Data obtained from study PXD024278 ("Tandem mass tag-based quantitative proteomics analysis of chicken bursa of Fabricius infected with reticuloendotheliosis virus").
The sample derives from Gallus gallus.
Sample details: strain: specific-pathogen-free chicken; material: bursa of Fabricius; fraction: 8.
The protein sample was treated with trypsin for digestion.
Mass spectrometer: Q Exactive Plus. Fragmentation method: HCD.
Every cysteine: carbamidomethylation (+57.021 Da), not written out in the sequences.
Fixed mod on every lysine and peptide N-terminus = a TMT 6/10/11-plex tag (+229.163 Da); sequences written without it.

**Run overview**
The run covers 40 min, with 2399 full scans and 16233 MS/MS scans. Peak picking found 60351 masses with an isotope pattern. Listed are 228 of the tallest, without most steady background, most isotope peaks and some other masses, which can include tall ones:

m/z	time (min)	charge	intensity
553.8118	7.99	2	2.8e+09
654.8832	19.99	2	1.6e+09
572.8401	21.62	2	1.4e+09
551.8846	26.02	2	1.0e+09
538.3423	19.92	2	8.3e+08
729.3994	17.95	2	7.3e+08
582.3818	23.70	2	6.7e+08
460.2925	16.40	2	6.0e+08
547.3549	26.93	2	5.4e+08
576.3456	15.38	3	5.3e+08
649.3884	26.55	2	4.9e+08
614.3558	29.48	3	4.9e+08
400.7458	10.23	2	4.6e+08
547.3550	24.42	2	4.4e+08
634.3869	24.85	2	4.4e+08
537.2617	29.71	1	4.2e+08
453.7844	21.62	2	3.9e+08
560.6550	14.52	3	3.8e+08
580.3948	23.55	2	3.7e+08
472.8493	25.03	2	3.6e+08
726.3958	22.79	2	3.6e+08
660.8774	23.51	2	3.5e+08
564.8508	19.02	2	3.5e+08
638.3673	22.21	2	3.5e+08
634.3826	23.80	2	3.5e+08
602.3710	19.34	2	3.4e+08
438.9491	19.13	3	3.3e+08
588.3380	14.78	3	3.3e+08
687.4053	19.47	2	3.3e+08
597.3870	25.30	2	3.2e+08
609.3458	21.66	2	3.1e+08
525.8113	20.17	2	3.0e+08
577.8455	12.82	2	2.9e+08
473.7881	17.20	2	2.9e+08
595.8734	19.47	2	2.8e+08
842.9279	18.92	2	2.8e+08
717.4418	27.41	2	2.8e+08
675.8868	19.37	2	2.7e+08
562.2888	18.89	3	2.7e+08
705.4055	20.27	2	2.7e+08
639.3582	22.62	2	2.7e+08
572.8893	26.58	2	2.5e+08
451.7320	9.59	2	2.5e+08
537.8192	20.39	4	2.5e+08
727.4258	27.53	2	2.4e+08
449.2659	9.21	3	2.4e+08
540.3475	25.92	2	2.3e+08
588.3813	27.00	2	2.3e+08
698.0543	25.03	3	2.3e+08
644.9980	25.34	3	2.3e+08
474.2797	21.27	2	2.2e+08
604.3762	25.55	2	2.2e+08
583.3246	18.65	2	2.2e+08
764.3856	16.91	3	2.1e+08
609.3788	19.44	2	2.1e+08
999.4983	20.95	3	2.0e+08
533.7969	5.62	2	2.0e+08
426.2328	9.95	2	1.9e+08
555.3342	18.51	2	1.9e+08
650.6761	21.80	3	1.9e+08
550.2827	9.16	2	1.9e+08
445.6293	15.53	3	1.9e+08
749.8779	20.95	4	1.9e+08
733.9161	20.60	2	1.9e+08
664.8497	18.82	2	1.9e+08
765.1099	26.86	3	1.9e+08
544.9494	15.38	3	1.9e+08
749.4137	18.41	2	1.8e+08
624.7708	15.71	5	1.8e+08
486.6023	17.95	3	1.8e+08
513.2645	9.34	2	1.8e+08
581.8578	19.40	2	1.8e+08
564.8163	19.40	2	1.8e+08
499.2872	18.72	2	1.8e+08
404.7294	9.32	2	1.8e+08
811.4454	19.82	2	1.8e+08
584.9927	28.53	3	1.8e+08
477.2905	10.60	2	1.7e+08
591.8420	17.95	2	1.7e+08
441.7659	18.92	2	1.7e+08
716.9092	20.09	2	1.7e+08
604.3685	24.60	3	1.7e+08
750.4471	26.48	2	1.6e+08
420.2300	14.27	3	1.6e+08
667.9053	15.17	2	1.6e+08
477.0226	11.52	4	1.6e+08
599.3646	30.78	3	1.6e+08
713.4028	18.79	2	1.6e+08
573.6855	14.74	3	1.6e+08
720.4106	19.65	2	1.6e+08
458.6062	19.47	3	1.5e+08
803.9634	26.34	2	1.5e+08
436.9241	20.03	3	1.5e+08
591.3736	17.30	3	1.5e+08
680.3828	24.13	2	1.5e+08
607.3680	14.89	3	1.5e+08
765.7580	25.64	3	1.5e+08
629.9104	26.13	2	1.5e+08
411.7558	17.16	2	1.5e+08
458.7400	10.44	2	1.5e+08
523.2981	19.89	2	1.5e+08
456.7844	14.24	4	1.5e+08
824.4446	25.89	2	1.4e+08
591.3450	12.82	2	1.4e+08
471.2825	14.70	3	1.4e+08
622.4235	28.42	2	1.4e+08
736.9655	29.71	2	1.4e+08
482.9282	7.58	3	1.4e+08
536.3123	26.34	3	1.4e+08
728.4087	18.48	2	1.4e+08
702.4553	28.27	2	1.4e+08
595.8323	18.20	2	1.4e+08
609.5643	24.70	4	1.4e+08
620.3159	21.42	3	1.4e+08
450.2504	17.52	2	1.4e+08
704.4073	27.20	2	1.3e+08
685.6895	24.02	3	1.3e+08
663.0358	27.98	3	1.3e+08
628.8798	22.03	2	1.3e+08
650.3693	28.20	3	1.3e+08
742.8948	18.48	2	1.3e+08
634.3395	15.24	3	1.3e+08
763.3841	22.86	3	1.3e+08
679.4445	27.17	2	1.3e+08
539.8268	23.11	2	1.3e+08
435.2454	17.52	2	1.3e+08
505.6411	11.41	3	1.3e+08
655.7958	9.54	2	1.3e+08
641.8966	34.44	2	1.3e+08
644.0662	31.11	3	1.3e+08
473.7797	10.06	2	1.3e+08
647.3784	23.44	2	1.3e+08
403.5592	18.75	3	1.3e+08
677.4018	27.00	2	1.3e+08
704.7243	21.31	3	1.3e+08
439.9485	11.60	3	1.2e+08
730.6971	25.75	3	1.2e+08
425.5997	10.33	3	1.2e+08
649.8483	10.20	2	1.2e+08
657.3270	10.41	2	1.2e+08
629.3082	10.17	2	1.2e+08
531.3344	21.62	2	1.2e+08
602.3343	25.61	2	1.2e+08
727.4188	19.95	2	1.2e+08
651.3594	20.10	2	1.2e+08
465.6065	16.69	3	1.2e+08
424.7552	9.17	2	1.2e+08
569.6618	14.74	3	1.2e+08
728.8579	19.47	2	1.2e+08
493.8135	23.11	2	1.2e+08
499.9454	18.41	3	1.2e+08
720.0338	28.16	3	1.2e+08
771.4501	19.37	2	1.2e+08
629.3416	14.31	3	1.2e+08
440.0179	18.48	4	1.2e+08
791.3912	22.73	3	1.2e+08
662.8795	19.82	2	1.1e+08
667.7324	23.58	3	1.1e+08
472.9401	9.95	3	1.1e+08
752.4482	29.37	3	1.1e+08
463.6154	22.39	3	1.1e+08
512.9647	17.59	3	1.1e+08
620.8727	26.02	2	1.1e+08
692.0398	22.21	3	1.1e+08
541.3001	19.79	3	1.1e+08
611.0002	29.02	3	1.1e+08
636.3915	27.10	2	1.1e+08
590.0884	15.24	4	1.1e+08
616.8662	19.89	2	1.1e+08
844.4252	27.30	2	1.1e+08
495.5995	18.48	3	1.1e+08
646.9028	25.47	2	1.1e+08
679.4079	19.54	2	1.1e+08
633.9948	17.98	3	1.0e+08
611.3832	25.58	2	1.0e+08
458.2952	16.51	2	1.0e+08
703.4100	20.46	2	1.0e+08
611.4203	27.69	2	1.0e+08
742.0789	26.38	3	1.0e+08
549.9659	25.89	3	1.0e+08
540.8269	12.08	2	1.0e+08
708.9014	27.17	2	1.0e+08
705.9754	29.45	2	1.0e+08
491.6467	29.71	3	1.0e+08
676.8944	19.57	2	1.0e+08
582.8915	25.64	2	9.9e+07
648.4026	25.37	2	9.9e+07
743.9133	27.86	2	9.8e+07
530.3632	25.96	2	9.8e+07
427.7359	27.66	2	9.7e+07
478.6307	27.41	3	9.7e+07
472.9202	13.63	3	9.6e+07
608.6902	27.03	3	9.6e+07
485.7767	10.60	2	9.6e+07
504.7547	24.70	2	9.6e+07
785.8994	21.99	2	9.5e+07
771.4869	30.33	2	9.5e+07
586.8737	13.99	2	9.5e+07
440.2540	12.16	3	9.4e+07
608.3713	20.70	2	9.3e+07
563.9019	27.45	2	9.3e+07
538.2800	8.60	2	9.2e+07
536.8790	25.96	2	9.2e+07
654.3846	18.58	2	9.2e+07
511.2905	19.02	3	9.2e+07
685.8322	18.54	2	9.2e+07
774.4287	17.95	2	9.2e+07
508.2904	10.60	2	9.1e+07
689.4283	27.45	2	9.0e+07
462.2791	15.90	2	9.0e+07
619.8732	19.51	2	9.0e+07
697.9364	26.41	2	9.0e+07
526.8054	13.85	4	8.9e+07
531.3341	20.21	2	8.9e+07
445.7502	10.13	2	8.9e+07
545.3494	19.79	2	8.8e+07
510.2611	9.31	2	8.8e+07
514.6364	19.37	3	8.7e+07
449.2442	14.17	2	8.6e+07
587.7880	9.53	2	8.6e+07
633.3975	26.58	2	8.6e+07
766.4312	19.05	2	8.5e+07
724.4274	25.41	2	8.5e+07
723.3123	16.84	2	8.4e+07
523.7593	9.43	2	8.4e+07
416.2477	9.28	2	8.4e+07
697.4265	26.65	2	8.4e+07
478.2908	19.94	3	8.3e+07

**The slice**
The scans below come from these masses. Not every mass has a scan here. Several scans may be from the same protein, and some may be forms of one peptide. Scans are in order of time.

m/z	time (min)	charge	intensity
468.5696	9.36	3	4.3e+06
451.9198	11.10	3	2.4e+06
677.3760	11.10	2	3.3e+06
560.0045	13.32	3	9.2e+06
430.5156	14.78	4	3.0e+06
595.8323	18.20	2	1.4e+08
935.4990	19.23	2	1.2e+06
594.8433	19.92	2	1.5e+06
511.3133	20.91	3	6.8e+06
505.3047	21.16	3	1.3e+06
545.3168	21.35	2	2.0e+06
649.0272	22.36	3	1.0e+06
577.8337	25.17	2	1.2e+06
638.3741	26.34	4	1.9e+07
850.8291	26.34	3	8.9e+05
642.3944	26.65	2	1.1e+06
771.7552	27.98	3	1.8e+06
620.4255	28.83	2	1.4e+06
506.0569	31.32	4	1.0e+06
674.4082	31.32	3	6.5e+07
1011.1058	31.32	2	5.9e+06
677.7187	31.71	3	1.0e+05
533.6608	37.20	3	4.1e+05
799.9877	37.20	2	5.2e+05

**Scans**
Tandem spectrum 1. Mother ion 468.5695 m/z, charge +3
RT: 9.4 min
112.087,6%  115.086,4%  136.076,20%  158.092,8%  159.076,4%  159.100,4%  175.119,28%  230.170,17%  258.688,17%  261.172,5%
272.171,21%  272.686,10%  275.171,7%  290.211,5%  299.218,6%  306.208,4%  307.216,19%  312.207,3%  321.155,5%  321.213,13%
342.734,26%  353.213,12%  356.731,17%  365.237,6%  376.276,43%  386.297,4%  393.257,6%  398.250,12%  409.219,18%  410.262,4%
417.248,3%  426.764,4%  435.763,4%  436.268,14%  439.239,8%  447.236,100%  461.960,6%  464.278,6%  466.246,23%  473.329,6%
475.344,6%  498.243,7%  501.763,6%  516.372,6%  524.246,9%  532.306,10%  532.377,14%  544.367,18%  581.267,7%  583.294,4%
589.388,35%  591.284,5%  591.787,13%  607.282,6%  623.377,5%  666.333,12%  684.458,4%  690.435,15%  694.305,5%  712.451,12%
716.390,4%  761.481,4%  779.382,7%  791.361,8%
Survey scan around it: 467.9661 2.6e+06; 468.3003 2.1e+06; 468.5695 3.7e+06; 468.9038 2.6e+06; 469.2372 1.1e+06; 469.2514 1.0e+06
Possible identities:
#1 YRPSM(ox)DAYR (moderate)
Protein: Catenin delta 1 (CTNND1, A0A3Q2U1A5), if the peptide is right
Peak annotations:
m/z 112.087: immonium R-NH3
m/z 136.076: immonium Y
m/z 158.092: y1-NH3
m/z 175.119: y1
m/z 230.170: cleaved tag
m/z 275.171: b2^2
m/z 321.155: y2-NH3
m/z 365.237: a1
m/z 409.219: y3
m/z 447.236: parent-CH4SO^3
m/z 498.243: b6^2
m/z 524.246: y4
m/z 532.306: b2-NH3
m/z 607.282: y5-CH4SO
m/z 716.390: b4-NH3

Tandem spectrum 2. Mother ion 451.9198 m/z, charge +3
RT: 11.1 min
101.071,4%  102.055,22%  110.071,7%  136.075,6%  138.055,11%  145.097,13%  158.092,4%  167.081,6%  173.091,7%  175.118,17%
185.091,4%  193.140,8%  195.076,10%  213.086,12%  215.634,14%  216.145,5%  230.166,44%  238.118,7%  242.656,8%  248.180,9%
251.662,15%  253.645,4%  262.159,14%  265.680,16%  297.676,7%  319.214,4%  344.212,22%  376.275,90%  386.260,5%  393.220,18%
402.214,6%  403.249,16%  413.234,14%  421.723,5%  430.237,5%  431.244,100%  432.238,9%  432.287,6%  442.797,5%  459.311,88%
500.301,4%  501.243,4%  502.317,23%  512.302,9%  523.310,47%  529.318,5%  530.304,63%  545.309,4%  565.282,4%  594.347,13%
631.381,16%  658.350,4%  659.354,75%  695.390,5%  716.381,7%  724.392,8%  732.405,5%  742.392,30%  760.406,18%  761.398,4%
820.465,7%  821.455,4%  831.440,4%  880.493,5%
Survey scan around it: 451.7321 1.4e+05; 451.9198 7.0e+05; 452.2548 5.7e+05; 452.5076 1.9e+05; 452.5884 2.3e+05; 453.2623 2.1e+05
Possible identities:
#1 NSVETAM(ox)K (very high)
Protein: F-actin-capping protein subunit alpha-2 (CAPZA2, P28497)
Peak annotations:
m/z 102.055: immonium E
m/z 145.097: internal TA-CO
m/z 173.091: internal TA
m/z 253.645: y2-NH3^2
m/z 262.159: y2^2
m/z 265.680: y3-CH4SO^2
m/z 297.676: y3^2
m/z 344.212: b1
m/z 376.275: y1
m/z 403.249: a2
m/z 413.234: b2-H2O
m/z 431.244: b2
m/z 459.311: y2-CH4SO
m/z 502.317: a3
m/z 512.302: b3-H2O
m/z 523.310: y2
m/z 594.347: y3
m/z 659.354: b4
m/z 695.390: y4
m/z 732.405: a5
m/z 742.392: b5-H2O
m/z 760.406: b5
m/z 831.440: b6

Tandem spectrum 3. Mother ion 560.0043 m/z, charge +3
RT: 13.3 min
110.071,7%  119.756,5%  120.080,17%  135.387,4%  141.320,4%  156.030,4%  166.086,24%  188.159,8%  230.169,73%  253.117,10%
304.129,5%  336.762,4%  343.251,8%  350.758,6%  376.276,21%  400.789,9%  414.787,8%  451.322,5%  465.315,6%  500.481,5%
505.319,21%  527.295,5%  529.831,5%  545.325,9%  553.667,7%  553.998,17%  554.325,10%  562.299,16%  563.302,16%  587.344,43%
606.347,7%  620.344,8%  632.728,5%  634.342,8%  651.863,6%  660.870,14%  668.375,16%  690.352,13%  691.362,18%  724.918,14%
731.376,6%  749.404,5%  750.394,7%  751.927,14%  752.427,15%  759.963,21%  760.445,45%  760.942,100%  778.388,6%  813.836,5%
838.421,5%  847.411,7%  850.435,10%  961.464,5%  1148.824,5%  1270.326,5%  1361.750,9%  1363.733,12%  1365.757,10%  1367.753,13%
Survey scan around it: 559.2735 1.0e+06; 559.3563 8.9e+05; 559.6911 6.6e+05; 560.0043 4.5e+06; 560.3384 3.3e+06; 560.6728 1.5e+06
Possible identities:
#1 LKQTEDEK (very high)
Protein: Myosin-9 (MYH9, P14105)
Peak annotations:
m/z 230.169: cleaved tag
m/z 343.251: b1
m/z 350.758: b2^2
m/z 376.276: y1
m/z 414.787: b3^2
m/z 465.315: b4^2
m/z 505.319: y2
m/z 529.831: b5^2
m/z 553.998: parent-H2O^3
m/z 554.325: parent-NH3^3
m/z 587.344: b6^2
m/z 620.344: y3
m/z 651.863: b7^2
m/z 668.375: y7^2
m/z 731.376: y4-H2O
m/z 850.435: y5
m/z 961.464: y6-NH3

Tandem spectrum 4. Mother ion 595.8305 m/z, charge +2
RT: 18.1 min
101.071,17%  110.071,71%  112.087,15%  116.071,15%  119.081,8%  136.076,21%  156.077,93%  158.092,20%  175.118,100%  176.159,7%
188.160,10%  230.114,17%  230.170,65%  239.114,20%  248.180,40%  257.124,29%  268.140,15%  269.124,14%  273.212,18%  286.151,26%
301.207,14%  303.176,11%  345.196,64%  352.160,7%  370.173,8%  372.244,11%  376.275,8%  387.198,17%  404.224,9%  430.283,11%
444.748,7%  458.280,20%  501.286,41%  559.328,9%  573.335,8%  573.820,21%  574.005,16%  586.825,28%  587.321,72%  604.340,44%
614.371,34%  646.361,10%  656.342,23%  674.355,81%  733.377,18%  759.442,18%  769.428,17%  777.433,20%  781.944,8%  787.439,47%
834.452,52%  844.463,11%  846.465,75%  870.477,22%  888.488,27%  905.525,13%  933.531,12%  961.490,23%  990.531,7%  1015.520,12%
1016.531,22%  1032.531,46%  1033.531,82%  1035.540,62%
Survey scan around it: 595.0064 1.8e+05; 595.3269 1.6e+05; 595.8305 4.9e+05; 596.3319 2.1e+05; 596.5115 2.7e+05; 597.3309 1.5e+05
Possible identities:
#1 DLESLTQR (very high)
Protein: Myosin-9 (MYH9, P14105)
Peak annotations:
m/z 101.071: immonium Q
m/z 112.087: immonium R-NH3
m/z 158.092: y1-NH3
m/z 175.118: y1
m/z 230.114: internal TQ
m/z 230.170: cleaved tag
m/z 286.151: y2-NH3
m/z 303.176: y2
m/z 345.196: b1
m/z 387.198: y3-NH3
m/z 404.224: y3
m/z 430.283: a2
m/z 458.280: b2
m/z 559.328: a3
m/z 586.825: parent-H2O^2
m/z 587.321: b3
m/z 604.340: y5
m/z 646.361: a4
m/z 656.342: b4-H2O
m/z 674.355: b4
m/z 733.377: y6
m/z 759.442: a5
m/z 769.428: b5-H2O
m/z 787.439: b5
m/z 846.465: y7
m/z 870.477: b6-H2O
m/z 888.488: b6

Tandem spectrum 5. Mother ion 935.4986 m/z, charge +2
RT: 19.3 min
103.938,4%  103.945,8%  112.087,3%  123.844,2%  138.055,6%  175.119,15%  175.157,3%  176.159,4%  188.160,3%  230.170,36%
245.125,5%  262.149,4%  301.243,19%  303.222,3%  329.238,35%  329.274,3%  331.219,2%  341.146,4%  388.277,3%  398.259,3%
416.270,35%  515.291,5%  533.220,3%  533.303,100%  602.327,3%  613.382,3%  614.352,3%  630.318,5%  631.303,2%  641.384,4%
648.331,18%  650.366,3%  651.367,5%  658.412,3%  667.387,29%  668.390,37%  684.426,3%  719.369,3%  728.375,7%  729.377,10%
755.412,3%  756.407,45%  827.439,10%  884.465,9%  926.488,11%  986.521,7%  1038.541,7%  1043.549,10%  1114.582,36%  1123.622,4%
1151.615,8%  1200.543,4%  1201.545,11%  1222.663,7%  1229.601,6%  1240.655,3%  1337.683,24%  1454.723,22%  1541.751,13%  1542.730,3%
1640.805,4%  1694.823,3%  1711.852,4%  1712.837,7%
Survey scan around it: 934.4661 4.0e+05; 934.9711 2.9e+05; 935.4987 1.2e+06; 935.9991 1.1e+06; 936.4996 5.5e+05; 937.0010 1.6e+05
Possible identities:
#1 VSPQDAGPGLAN(deam)GTLSR (very high)
Protein: Catenin delta 1 (CTNND1, A0A3Q2U1A5)
Peak annotations:
m/z 112.087: immonium R-NH3
m/z 175.119: y1
m/z 230.170: cleaved tag
m/z 245.125: y2-NH3
m/z 262.149: y2
m/z 301.243: a1
m/z 329.238: b1
m/z 341.146: internal PQD
m/z 388.277: a2
m/z 398.259: b2-H2O
m/z 416.270: b2
m/z 515.291: y5-H2O
m/z 533.303: y5
m/z 613.382: a4
m/z 630.318: y6-H2O
m/z 631.303: y6-NH3
m/z 641.384: b4
m/z 648.331: y6
m/z 719.369: y7
m/z 756.407: b5
m/z 827.439: b6
m/z 884.465: b7
m/z 926.488: parent-H2O^2
m/z 986.521: y10
m/z 1038.541: b9
m/z 1043.549: y11
m/z 1114.582: y12
m/z 1123.622: a10
m/z 1151.615: b10
m/z 1222.663: b11
m/z 1229.601: y13
m/z 1337.683: b12
m/z 1454.723: y15
m/z 1541.751: y16

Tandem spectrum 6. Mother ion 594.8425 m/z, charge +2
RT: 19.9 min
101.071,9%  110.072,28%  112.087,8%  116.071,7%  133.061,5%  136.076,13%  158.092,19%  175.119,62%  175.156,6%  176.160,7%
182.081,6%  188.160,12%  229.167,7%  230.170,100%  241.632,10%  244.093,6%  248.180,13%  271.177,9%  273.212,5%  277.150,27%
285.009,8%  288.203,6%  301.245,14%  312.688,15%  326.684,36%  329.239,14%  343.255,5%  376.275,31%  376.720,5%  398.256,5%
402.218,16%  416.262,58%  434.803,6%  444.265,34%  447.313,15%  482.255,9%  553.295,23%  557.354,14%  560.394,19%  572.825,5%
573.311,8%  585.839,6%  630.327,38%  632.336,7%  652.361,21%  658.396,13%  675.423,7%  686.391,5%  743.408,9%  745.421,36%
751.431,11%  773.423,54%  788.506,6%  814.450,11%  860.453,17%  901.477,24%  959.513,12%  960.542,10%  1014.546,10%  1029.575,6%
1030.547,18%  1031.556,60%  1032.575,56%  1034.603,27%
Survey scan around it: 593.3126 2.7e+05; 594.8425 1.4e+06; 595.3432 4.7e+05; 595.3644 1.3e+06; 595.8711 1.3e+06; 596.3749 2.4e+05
Possible identities:
#1 VDITDQIR (very high)
Protein: Ral transcription factor IIIC subunit 1 (GTF3C1, A0A8V0ZA51)
Peak annotations:
m/z 101.071: immonium Q
m/z 112.087: immonium R-NH3
m/z 158.092: y1-NH3
m/z 175.119: y1
m/z 230.170: cleaved tag
m/z 271.177: y2-NH3
m/z 288.203: y2
m/z 301.245: a1
m/z 329.239: b1
m/z 416.262: y3
m/z 444.265: b2
m/z 557.354: b3
m/z 585.839: parent-H2O^2
m/z 632.336: y5
m/z 658.396: b4
m/z 745.421: y6
m/z 773.423: b5
m/z 860.453: y7
m/z 901.477: b6

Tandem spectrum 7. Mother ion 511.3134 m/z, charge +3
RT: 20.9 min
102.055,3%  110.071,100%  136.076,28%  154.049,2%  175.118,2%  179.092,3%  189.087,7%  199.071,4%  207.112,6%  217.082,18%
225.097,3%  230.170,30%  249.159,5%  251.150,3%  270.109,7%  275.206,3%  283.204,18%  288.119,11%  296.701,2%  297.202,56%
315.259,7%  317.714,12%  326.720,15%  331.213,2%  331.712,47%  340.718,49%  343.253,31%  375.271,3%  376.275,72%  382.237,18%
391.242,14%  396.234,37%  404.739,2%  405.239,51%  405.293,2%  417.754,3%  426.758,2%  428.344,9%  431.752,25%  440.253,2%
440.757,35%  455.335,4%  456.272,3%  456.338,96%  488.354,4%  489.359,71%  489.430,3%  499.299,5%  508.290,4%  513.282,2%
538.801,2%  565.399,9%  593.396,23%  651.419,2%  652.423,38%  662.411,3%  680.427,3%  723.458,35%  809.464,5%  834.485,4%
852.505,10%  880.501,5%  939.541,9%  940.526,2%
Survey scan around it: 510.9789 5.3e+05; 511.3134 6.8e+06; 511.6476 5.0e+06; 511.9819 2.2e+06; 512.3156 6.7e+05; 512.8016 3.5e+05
Possible identities:
#1 LLHSEAYLK (very high)
Protein: Protein polybromo-1 (PBRM1, Q90941)
Peak annotations:
m/z 102.055: immonium E
m/z 110.071: immonium H
m/z 136.076: immonium Y
m/z 189.087: internal SE-CO
m/z 199.071: internal SE-H2O
m/z 217.082: internal SE
m/z 225.097: internal HS
m/z 230.170: cleaved tag
m/z 251.150: internal LH
m/z 270.109: internal SEA-H2O
m/z 288.119: internal SEA
m/z 297.202: b3^2
m/z 315.259: a1
m/z 331.712: b4-H2O^2
m/z 340.718: b4^2
m/z 343.253: b1
m/z 376.275: y1
m/z 396.234: b5-H2O^2
m/z 405.239: b5^2
m/z 426.758: y5^2
m/z 428.344: a2
m/z 431.752: b6-H2O^2
m/z 440.757: b6^2
m/z 456.338: b2
m/z 489.359: y2
m/z 513.282: b7-H2O^2
m/z 538.801: y7^2
m/z 565.399: a3
m/z 593.396: b3
m/z 652.423: y3
m/z 662.411: b4-H2O
m/z 680.427: b4
m/z 723.458: y4
m/z 809.464: b5
m/z 834.485: y5-H2O
m/z 852.505: y5
m/z 880.501: b6
m/z 939.541: y6

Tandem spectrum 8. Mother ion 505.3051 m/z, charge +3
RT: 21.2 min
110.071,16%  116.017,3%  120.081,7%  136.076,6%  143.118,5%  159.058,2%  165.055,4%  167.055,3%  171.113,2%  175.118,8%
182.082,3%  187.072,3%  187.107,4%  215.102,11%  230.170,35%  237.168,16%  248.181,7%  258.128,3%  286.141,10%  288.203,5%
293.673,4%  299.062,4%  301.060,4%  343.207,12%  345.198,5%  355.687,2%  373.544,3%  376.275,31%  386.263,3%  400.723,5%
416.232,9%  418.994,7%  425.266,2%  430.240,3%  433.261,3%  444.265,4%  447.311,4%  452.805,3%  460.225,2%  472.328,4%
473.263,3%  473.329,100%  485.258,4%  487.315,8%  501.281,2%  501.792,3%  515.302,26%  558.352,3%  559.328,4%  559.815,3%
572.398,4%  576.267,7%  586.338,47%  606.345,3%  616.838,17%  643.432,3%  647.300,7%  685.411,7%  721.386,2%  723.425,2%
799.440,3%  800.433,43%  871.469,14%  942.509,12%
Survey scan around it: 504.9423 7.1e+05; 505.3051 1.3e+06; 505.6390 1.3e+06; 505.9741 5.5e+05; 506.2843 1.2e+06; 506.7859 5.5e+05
Possible identities:
#1 DAVAVDAAVPK (very high)
Protein: Hydroxyacylglutathione hydrolase-like protein (HAGHL, Q5ZLY2)
Peak annotations:
m/z 143.118: internal AV-CO
m/z 171.113: internal AV
m/z 187.072: internal DA
m/z 187.107: internal VD-CO
m/z 215.102: internal VD
m/z 230.170: cleaved tag
m/z 237.168: y2^2
m/z 286.141: internal AVD
m/z 345.198: b1
m/z 376.275: y1
m/z 416.232: b2
m/z 473.329: y2
m/z 515.302: b3
m/z 572.398: y3
m/z 586.338: b4
m/z 643.432: y4
m/z 685.411: b5
m/z 800.433: b6
m/z 871.469: b7
m/z 942.509: b8

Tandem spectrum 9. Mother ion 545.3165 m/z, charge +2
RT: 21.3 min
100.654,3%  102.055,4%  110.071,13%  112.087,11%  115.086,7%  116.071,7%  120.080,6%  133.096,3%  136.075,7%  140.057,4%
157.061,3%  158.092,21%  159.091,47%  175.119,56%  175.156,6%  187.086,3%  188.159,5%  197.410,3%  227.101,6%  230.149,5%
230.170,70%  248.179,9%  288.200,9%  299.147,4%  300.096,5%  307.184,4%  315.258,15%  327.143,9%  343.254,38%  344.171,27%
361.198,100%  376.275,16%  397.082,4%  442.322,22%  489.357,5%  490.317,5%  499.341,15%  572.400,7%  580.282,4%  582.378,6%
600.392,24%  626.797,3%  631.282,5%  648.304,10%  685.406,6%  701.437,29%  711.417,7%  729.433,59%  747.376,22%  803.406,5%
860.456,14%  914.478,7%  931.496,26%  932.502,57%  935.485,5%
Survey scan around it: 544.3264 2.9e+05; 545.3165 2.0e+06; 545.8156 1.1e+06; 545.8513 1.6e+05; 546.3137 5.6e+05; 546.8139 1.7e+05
Possible identities:
#1 LVGTEWR (very high)
Protein: Protein polybromo-1 (PBRM1, Q90941)
Peak annotations:
m/z 102.055: immonium E
m/z 112.087: immonium R-NH3
m/z 158.092: y1-NH3
m/z 159.091: immonium W
m/z 175.119: y1
m/z 230.170: cleaved tag
m/z 315.258: a1
m/z 343.254: b1
m/z 344.171: y2-NH3
m/z 361.198: y2
m/z 442.322: b2
m/z 499.341: b3
m/z 572.400: a4
m/z 582.378: b4-H2O
m/z 600.392: b4
m/z 631.282: y5-NH3
m/z 648.304: y5
m/z 701.437: a5
m/z 711.417: b5-H2O
m/z 729.433: b5
m/z 747.376: y6

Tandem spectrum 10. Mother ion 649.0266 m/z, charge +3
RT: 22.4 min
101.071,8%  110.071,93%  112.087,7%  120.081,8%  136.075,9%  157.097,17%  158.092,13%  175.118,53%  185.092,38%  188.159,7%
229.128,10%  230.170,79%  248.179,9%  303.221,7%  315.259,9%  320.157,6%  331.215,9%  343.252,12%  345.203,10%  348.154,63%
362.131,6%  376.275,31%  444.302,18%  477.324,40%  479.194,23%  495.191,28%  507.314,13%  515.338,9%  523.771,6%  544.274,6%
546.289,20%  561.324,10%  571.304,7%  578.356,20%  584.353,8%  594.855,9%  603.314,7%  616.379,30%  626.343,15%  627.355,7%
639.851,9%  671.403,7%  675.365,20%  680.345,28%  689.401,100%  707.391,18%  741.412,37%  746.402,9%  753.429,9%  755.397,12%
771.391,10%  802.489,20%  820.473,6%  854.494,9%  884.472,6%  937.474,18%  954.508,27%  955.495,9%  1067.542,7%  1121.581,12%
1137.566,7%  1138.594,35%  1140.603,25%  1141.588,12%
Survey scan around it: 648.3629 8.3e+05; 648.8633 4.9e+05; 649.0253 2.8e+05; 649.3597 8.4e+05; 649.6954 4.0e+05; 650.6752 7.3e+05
Possible identities:
#1 ITPPDSNHLYAMK (very high)
Protein: Ribosomal protein S6 kinase 2 alpha (RPS6KA, P18652)
Peak annotations:
m/z 110.071: immonium H
m/z 136.075: immonium Y
m/z 230.170: cleaved tag
m/z 315.259: a1
m/z 343.252: b1
m/z 376.275: y1
m/z 444.302: b2
m/z 507.314: y2
m/z 546.289: b8^2
m/z 561.324: y3-NH3
m/z 578.356: y3
m/z 675.365: b10-H2O^2
m/z 741.412: y4
m/z 753.429: b5
m/z 854.494: y5
m/z 937.474: b7-NH3
m/z 954.508: b7
Probable co-eluting peptide: ITACAQGELGAALM(ox)HR (3+, m/z 648.67): y1 175.118, b3 515.338, b5 746.402, y7 771.391, y8 884.472

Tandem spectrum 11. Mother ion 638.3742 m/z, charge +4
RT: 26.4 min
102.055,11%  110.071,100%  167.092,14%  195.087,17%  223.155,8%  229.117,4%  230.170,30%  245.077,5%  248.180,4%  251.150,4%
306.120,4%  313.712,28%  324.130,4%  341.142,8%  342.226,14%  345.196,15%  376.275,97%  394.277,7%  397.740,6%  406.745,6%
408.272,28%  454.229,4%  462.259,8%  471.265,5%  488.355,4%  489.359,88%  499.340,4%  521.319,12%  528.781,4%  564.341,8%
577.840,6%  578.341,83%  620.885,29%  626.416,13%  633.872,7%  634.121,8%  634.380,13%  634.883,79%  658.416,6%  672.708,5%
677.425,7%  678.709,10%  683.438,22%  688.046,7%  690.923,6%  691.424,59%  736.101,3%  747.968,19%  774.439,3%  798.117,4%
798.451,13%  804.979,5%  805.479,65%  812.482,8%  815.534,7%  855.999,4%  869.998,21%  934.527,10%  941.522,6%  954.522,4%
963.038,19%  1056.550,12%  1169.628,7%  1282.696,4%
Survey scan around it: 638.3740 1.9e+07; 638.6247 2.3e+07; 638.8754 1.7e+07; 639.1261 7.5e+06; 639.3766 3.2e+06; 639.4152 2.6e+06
Possible identities:
#1 DLKPENILLDEEGHIK (very high)
Protein: Ribosomal protein S6 kinase 2 alpha (RPS6KA, P18652)
Peak annotations:
m/z 102.055: immonium E
m/z 110.071: immonium H
m/z 167.092: internal GH-CO
m/z 195.087: internal GH
m/z 223.155: internal HI-CO
m/z 229.117: internal LD
m/z 230.170: cleaved tag
m/z 245.077: internal DE
m/z 251.150: internal HI
m/z 306.120: internal EGH-H2O
m/z 313.712: y3^2
m/z 324.130: internal EGH
m/z 341.142: internal PEN
m/z 342.226: y4^2
m/z 345.196: b1
m/z 376.275: y1
m/z 397.740: y5-H2O^2
m/z 406.745: y5^2
m/z 408.272: b3^2
m/z 454.229: internal PENI
m/z 462.259: y6-H2O^2
m/z 471.265: y6^2
m/z 489.359: y2
m/z 521.319: b5^2
m/z 528.781: y7^2
m/z 578.341: b6^2
m/z 626.416: y3
m/z 633.872: parent-H2O^4
m/z 634.121: parent-NH3^4
m/z 634.883: b7^2
m/z 683.438: y4
m/z 688.046: b14^3
m/z 691.424: b8^2
m/z 736.101: y15^3
m/z 747.968: b9^2
m/z 805.479: b10^2
m/z 812.482: y5
m/z 815.534: b3
m/z 869.998: b11^2
m/z 934.527: b12^2
m/z 941.522: y6
m/z 954.522: b13-NH3^2
m/z 963.038: b13^2
m/z 1056.550: y7
m/z 1169.628: y8

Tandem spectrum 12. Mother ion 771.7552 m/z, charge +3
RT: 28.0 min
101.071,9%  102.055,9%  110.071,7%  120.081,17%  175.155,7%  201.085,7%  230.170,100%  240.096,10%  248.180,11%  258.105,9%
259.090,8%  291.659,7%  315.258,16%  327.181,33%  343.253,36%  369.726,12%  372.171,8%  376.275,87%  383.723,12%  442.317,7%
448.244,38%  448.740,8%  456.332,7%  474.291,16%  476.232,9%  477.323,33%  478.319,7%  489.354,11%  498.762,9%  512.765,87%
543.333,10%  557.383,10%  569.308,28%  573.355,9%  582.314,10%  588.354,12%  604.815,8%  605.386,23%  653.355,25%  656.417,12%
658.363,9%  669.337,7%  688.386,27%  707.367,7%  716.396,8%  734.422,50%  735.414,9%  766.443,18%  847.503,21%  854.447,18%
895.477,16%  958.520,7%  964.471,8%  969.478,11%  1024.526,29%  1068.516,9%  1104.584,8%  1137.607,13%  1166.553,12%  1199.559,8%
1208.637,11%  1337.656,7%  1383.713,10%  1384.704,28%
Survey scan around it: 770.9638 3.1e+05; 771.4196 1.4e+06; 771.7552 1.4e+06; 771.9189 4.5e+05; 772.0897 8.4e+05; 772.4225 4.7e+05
Possible identities:
#1 HSQAIEELAEQLEQTK picked at isotope +1 (very high)
Protein: Myosin-9 (MYH9, P14105)
Peak annotations:
m/z 101.071: immonium Q
m/z 102.055: immonium E
m/z 110.071: immonium H
m/z 201.085: internal AE
m/z 230.170: cleaved tag
m/z 240.096: internal EQ-H2O
m/z 258.105: internal EQ
m/z 259.090: internal EE
m/z 291.659: b3^2
m/z 327.181: b4^2
m/z 376.275: y1
m/z 383.723: b5^2
m/z 448.244: b6^2
m/z 477.323: y2
m/z 512.765: b7^2
m/z 569.308: b8^2
m/z 582.314: b3
m/z 588.354: y3-NH3
m/z 605.386: y3
m/z 653.355: b4
m/z 669.337: b10^2
m/z 734.422: y4
m/z 766.443: b5
m/z 847.503: y5
m/z 854.447: b13^2
m/z 895.477: b6
m/z 1024.526: b7
m/z 1137.607: b8
m/z 1208.637: b9

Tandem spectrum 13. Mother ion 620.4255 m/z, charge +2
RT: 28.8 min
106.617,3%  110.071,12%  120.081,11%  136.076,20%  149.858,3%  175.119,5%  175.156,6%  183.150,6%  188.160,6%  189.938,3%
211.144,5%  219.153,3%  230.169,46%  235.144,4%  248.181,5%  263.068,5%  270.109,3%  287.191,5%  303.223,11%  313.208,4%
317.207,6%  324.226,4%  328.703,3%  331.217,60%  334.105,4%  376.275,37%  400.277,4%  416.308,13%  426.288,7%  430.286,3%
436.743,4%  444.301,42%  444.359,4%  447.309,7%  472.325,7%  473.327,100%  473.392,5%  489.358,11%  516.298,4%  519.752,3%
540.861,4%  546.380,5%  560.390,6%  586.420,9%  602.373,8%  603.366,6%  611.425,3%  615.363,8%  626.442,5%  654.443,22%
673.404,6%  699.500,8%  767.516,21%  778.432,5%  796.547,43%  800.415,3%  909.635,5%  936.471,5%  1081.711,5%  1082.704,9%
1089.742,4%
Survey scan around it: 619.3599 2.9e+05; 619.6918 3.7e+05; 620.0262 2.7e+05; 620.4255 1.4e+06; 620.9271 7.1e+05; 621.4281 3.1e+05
Possible identities:
#1 TLPLLPK (high)
Protein: NUFIP1, FMR1 interacting protein 1 (NUFIP1, A0A8V0XJE8)
Peak annotations:
m/z 183.150: internal LP-CO
m/z 211.144: internal LP
m/z 230.169: cleaved tag
m/z 303.223: a1
m/z 324.226: internal LPL
m/z 331.217: b1
m/z 376.275: y1
m/z 416.308: a2
m/z 426.288: b2-H2O
m/z 444.301: b2
m/z 473.327: y2
m/z 586.420: y3
m/z 611.425: parent-H2O^2
m/z 626.442: a4
m/z 654.443: b4
m/z 699.500: y4
m/z 767.516: b5
m/z 796.547: y5
m/z 909.635: y6

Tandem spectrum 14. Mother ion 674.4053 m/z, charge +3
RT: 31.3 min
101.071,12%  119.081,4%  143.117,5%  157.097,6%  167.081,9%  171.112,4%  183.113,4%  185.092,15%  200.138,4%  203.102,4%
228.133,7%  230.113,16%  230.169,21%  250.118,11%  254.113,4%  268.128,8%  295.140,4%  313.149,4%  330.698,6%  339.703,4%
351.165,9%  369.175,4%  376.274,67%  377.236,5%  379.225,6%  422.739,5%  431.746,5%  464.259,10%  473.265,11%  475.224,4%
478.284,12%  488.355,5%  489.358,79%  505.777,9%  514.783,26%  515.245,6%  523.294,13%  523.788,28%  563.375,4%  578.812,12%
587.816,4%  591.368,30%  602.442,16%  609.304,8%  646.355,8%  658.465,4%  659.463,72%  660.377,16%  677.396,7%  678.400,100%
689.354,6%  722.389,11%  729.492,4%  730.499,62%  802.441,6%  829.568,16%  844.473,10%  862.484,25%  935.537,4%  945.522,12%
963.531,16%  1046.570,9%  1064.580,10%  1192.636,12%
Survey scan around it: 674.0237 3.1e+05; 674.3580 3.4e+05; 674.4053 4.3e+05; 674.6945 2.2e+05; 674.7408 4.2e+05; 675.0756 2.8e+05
Possible identities:
#1 FTISPSTTQVAGILK (very high)
Protein: F-actin-capping protein subunit alpha-2 (CAPZA2, P28497)
Peak annotations:
m/z 101.071: immonium Q
m/z 143.117: internal VA-CO
m/z 157.097: internal SP-CO
m/z 167.081: internal SP-H2O
m/z 171.112: internal VA
m/z 185.092: internal SP
m/z 200.138: internal QV-CO
m/z 203.102: internal TT
m/z 228.133: internal QV
m/z 230.113: internal TQ
m/z 230.169: cleaved tag
m/z 376.274: y1
m/z 377.236: b1
m/z 478.284: b2
m/z 489.358: y2
m/z 515.245: internal PSTTQ
m/z 563.375: a3
m/z 591.368: b3
m/z 602.442: y3
m/z 659.463: y4
m/z 678.400: b4
m/z 730.499: y5
m/z 829.568: y6
m/z 844.473: b6-H2O
m/z 862.484: b6
m/z 935.537: a7
m/z 945.522: b7-H2O
m/z 963.531: b7
m/z 1046.570: b8-H2O
m/z 1064.580: b8
m/z 1192.636: b9

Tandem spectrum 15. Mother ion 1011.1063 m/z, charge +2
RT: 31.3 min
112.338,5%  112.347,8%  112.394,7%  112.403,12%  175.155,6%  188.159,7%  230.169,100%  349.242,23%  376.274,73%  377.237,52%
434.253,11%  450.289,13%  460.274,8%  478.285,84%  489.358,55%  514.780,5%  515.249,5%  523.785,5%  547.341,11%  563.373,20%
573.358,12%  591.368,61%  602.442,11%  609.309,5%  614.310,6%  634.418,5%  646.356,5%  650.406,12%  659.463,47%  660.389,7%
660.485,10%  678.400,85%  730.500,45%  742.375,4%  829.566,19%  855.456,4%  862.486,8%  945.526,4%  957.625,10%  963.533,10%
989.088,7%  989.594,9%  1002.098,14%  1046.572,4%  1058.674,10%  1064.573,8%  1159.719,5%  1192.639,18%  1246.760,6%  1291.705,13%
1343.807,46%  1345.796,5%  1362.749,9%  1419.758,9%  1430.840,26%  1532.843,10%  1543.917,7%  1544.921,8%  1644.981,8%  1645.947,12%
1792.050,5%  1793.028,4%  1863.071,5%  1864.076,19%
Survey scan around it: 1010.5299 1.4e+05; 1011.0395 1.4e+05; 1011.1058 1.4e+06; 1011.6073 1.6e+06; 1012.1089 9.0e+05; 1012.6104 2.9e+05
The same neutral mass as scan 14, in a different charge state and at about the same time. Recurring here: that scan's b8, b9, y1, y2, y3, y4, y5 and y6.
Possible identities:
#1 FTISPSTTQVAGILK (very high)
Protein: F-actin-capping protein subunit alpha-2 (CAPZA2, P28497)
Peak annotations:
m/z 230.169: cleaved tag
m/z 349.242: a1
m/z 376.274: y1
m/z 377.237: b1
m/z 450.289: a2
m/z 460.274: b2-H2O
m/z 478.285: b2
m/z 489.358: y2
m/z 563.373: a3
m/z 573.358: b3-H2O
m/z 591.368: b3
m/z 602.442: y3
m/z 614.310: internal PSTTQV
m/z 650.406: a4
m/z 659.463: y4
m/z 660.389: b4-H2O
m/z 678.400: b4
m/z 730.500: y5
m/z 829.566: y6
m/z 862.486: b6
m/z 945.526: b7-H2O
m/z 957.625: y7
m/z 963.533: b7
m/z 1002.098: parent-H2O^2
m/z 1046.572: b8-H2O
m/z 1058.674: y8
m/z 1064.573: b8
m/z 1159.719: y9
m/z 1192.639: b9
m/z 1246.760: y10
m/z 1291.705: b10
m/z 1343.807: y11
m/z 1362.749: b11
m/z 1419.758: b12
m/z 1430.840: y12
m/z 1532.843: b13
m/z 1543.917: y13
m/z 1544.921: y13 isotope
m/z 1644.981: y14

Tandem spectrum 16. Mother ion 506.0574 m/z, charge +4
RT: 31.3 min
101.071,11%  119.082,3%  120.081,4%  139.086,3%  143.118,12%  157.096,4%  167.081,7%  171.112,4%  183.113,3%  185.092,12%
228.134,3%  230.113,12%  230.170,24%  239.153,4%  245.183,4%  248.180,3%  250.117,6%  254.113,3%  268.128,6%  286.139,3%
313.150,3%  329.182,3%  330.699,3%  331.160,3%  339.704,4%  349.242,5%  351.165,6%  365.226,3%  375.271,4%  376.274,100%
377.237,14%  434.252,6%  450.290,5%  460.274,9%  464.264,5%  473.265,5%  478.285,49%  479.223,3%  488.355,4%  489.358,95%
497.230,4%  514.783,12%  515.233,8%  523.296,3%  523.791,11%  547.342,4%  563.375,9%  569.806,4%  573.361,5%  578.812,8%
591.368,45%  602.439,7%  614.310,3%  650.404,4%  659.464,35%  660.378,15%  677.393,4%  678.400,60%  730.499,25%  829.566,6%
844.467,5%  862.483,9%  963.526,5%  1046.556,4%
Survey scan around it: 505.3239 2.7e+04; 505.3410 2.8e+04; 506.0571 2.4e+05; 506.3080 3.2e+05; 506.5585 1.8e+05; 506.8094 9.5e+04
Same neutral mass as scan 15, at another charge and at about the same time. The peaks in common include that scan's b6, b7, y1, y2, y3, y4, y5 and y6.
Possible identities:
#1 FTISPSTTQVAGILK (very high)
Protein: F-actin-capping protein subunit alpha-2 (CAPZA2, P28497)
Peak annotations:
m/z 101.071: immonium Q
m/z 120.081: immonium F
m/z 143.118: internal VA-CO
m/z 157.096: internal SP-CO
m/z 167.081: internal SP-H2O
m/z 171.112: internal VA
m/z 185.092: internal SP
m/z 228.134: internal QV
m/z 230.113: internal TQ
m/z 230.170: cleaved tag
m/z 245.183: y2^2
m/z 268.128: internal PST-H2O
m/z 286.139: internal PST
m/z 313.150: internal TTQ-H2O
m/z 329.182: internal TQV
m/z 331.160: internal TTQ
m/z 349.242: a1
m/z 376.274: y1
m/z 377.237: b1
m/z 450.290: a2
m/z 460.274: b2-H2O
m/z 478.285: b2
m/z 489.358: y2
m/z 563.375: a3
m/z 573.361: b3-H2O
m/z 591.368: b3
m/z 602.439: y3
m/z 614.310: internal PSTTQV
m/z 650.404: a4
m/z 659.464: y4
m/z 678.400: b4
m/z 730.499: y5
m/z 829.566: y6
m/z 844.467: b6-H2O
m/z 862.483: b6
m/z 963.526: b7

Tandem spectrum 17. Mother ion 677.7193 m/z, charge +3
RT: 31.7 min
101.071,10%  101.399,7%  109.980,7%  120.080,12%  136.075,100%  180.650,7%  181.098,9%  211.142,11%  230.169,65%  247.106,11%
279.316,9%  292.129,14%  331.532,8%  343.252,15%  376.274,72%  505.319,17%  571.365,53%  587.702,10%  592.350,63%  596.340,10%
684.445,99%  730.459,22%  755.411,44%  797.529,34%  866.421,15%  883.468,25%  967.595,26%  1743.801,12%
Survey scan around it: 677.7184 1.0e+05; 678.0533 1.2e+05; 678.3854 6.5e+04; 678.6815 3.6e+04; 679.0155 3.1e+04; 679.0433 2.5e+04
Possible identities:
#1 LVELISTYQYSEK (very high)
Protein: HPS3 biogenesis of lysosomal organelles complex 2 subunit 1 (HPS3, A0A8V0X460)
Peak annotations:
m/z 101.071: immonium Q
m/z 136.075: immonium Y
m/z 230.169: cleaved tag
m/z 292.129: internal YQ
m/z 343.252: b1
m/z 376.274: y1
m/z 505.319: y2
m/z 571.365: b3
m/z 592.350: y3
m/z 684.445: b4
m/z 755.411: y4
m/z 797.529: b5
m/z 883.468: y5
m/z 967.595: b7-H2O

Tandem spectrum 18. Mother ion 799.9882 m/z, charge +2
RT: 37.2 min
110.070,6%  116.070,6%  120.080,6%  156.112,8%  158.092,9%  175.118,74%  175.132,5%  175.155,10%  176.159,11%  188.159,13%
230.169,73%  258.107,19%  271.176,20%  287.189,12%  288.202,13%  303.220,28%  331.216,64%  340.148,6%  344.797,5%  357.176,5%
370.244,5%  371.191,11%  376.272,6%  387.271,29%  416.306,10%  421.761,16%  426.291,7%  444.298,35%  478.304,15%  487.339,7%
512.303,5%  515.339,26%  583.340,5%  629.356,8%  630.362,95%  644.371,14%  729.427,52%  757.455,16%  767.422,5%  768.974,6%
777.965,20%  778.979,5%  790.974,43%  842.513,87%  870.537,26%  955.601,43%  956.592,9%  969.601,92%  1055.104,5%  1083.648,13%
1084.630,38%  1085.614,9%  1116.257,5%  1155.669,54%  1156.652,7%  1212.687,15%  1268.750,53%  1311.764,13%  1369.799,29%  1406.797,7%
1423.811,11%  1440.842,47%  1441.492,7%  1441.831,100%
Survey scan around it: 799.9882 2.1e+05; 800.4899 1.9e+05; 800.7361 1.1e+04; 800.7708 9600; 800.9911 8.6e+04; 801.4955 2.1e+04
Possible identities:
#1 TLADVLIQEVIR (very high)
Protein: Inositol polyphosphate-1-phosphatase (INPP1, A0A8V0ZXZ7)
Peak annotations:
m/z 158.092: y1-NH3
m/z 175.118: y1
m/z 230.169: cleaved tag
m/z 258.107: internal QE
m/z 271.176: y2-NH3
m/z 288.202: y2
m/z 303.220: a1
m/z 331.216: b1
m/z 357.176: internal QEV
m/z 370.244: y3-NH3
m/z 371.191: internal IQE
m/z 387.271: y3
m/z 416.306: a2
m/z 426.291: b2-H2O
m/z 444.298: b2
m/z 487.339: a3
m/z 515.339: b3
m/z 630.362: b4
m/z 644.371: y5
m/z 729.427: b5
m/z 757.455: y6
m/z 790.974: parent-H2O^2
m/z 842.513: b6
m/z 870.537: y7
m/z 955.601: b7
m/z 969.601: y8
m/z 1083.648: b8
m/z 1084.630: y9
m/z 1155.669: y10
m/z 1212.687: b9
m/z 1268.750: y11
m/z 1311.764: b10

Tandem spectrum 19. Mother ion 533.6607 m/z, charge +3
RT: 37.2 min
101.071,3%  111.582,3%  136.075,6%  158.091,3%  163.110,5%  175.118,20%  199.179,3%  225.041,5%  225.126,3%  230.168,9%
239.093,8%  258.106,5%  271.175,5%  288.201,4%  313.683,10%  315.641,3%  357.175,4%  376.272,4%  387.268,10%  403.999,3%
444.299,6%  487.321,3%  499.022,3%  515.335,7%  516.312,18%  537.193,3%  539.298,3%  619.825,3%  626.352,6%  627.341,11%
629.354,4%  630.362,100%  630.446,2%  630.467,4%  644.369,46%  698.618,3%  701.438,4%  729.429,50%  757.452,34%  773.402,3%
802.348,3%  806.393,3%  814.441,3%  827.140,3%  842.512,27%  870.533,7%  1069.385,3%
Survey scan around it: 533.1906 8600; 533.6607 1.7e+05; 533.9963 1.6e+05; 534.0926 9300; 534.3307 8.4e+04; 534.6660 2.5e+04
Same neutral mass as scan 18, in a different charge state and at about the same time. The peaks in common include that scan's b5, b6, y1, y2, y3, y5, y6 and y7.
Possible identities:
#1 TLADVLIQEVIR (very high)
Protein: Inositol polyphosphate-1-phosphatase (INPP1, A0A8V0ZXZ7)
Peak annotations:
m/z 101.071: immonium Q
m/z 158.091: y1-NH3
m/z 175.118: y1
m/z 230.168: cleaved tag
m/z 258.106: internal QE
m/z 271.175: y2-NH3
m/z 288.201: y2
m/z 313.683: y5-H2O^2
m/z 357.175: internal QEV
m/z 387.268: y3
m/z 444.299: b2
m/z 515.335: b3
m/z 516.312: y4
m/z 626.352: y5-H2O
m/z 627.341: y5-NH3
m/z 630.362: b4
m/z 644.369: y5
m/z 701.438: a5
m/z 729.429: b5
m/z 757.452: y6
m/z 842.512: b6
m/z 870.533: y7

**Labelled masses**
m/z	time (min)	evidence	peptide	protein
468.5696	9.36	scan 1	YRPSM(ox)DAYR (uncertain)	CTNND1, if the peptide is right
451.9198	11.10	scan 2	NSVETAM(ox)K	CAPZA2
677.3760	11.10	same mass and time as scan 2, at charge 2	NSVETAM(ox)K	CAPZA2
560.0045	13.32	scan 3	LKQTEDEK	MYH9
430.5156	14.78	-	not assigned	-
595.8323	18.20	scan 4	DLESLTQR	MYH9
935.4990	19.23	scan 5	VSPQDAGPGLAN(deam)GTLSR	CTNND1
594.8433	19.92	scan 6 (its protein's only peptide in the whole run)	VDITDQIR	GTF3C1 (rests on one peptide)
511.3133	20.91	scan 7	LLHSEAYLK	PBRM1
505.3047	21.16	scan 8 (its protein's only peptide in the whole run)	DAVAVDAAVPK	HAGHL (rests on one peptide)
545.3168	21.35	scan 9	LVGTEWR	PBRM1
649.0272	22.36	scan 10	ITPPDSNHLYAMK	RPS6KA
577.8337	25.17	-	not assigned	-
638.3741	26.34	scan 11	DLKPENILLDEEGHIK	RPS6KA
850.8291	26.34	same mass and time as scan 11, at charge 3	DLKPENILLDEEGHIK	RPS6KA
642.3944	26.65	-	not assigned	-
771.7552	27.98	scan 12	HSQAIEELAEQLEQTK picked at isotope +1	MYH9
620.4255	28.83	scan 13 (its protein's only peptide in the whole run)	TLPLLPK	NUFIP1 (rests on one peptide)
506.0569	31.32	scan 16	FTISPSTTQVAGILK	CAPZA2
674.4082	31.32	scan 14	FTISPSTTQVAGILK	CAPZA2
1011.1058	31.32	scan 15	FTISPSTTQVAGILK	CAPZA2
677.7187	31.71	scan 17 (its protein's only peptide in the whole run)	LVELISTYQYSEK	HPS3 (rests on one peptide)
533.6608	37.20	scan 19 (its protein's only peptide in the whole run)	TLADVLIQEVIR	INPP1 (rests on one peptide)
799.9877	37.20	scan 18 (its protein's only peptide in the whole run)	TLADVLIQEVIR	INPP1 (rests on one peptide)

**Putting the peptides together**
- Scans 2, 14, 15 and 16: 2 peptides of F-actin-capping protein subunit alpha-2 (CAPZA2, P28497). These scans cover residues 122-129 and 179-193 of its 286 residues.
- Scans 3, 4 and 12: 3 peptides of Myosin-9 (MYH9, P14105). These scans cover residues 1194-1209, 1331-1338 and 1393-1400 of its 1959 residues.
- Scans 7 and 9: 2 peptides of Protein polybromo-1 (PBRM1, Q90941). These scans cover residues 1411-1417 and 1548-1556 of its 1633 residues.
- Scans 10 and 11: 2 peptides of Ribosomal protein S6 kinase 2 alpha (RPS6KA, P18652). These scans cover residues 100-112 and 205-220 of its 752 residues.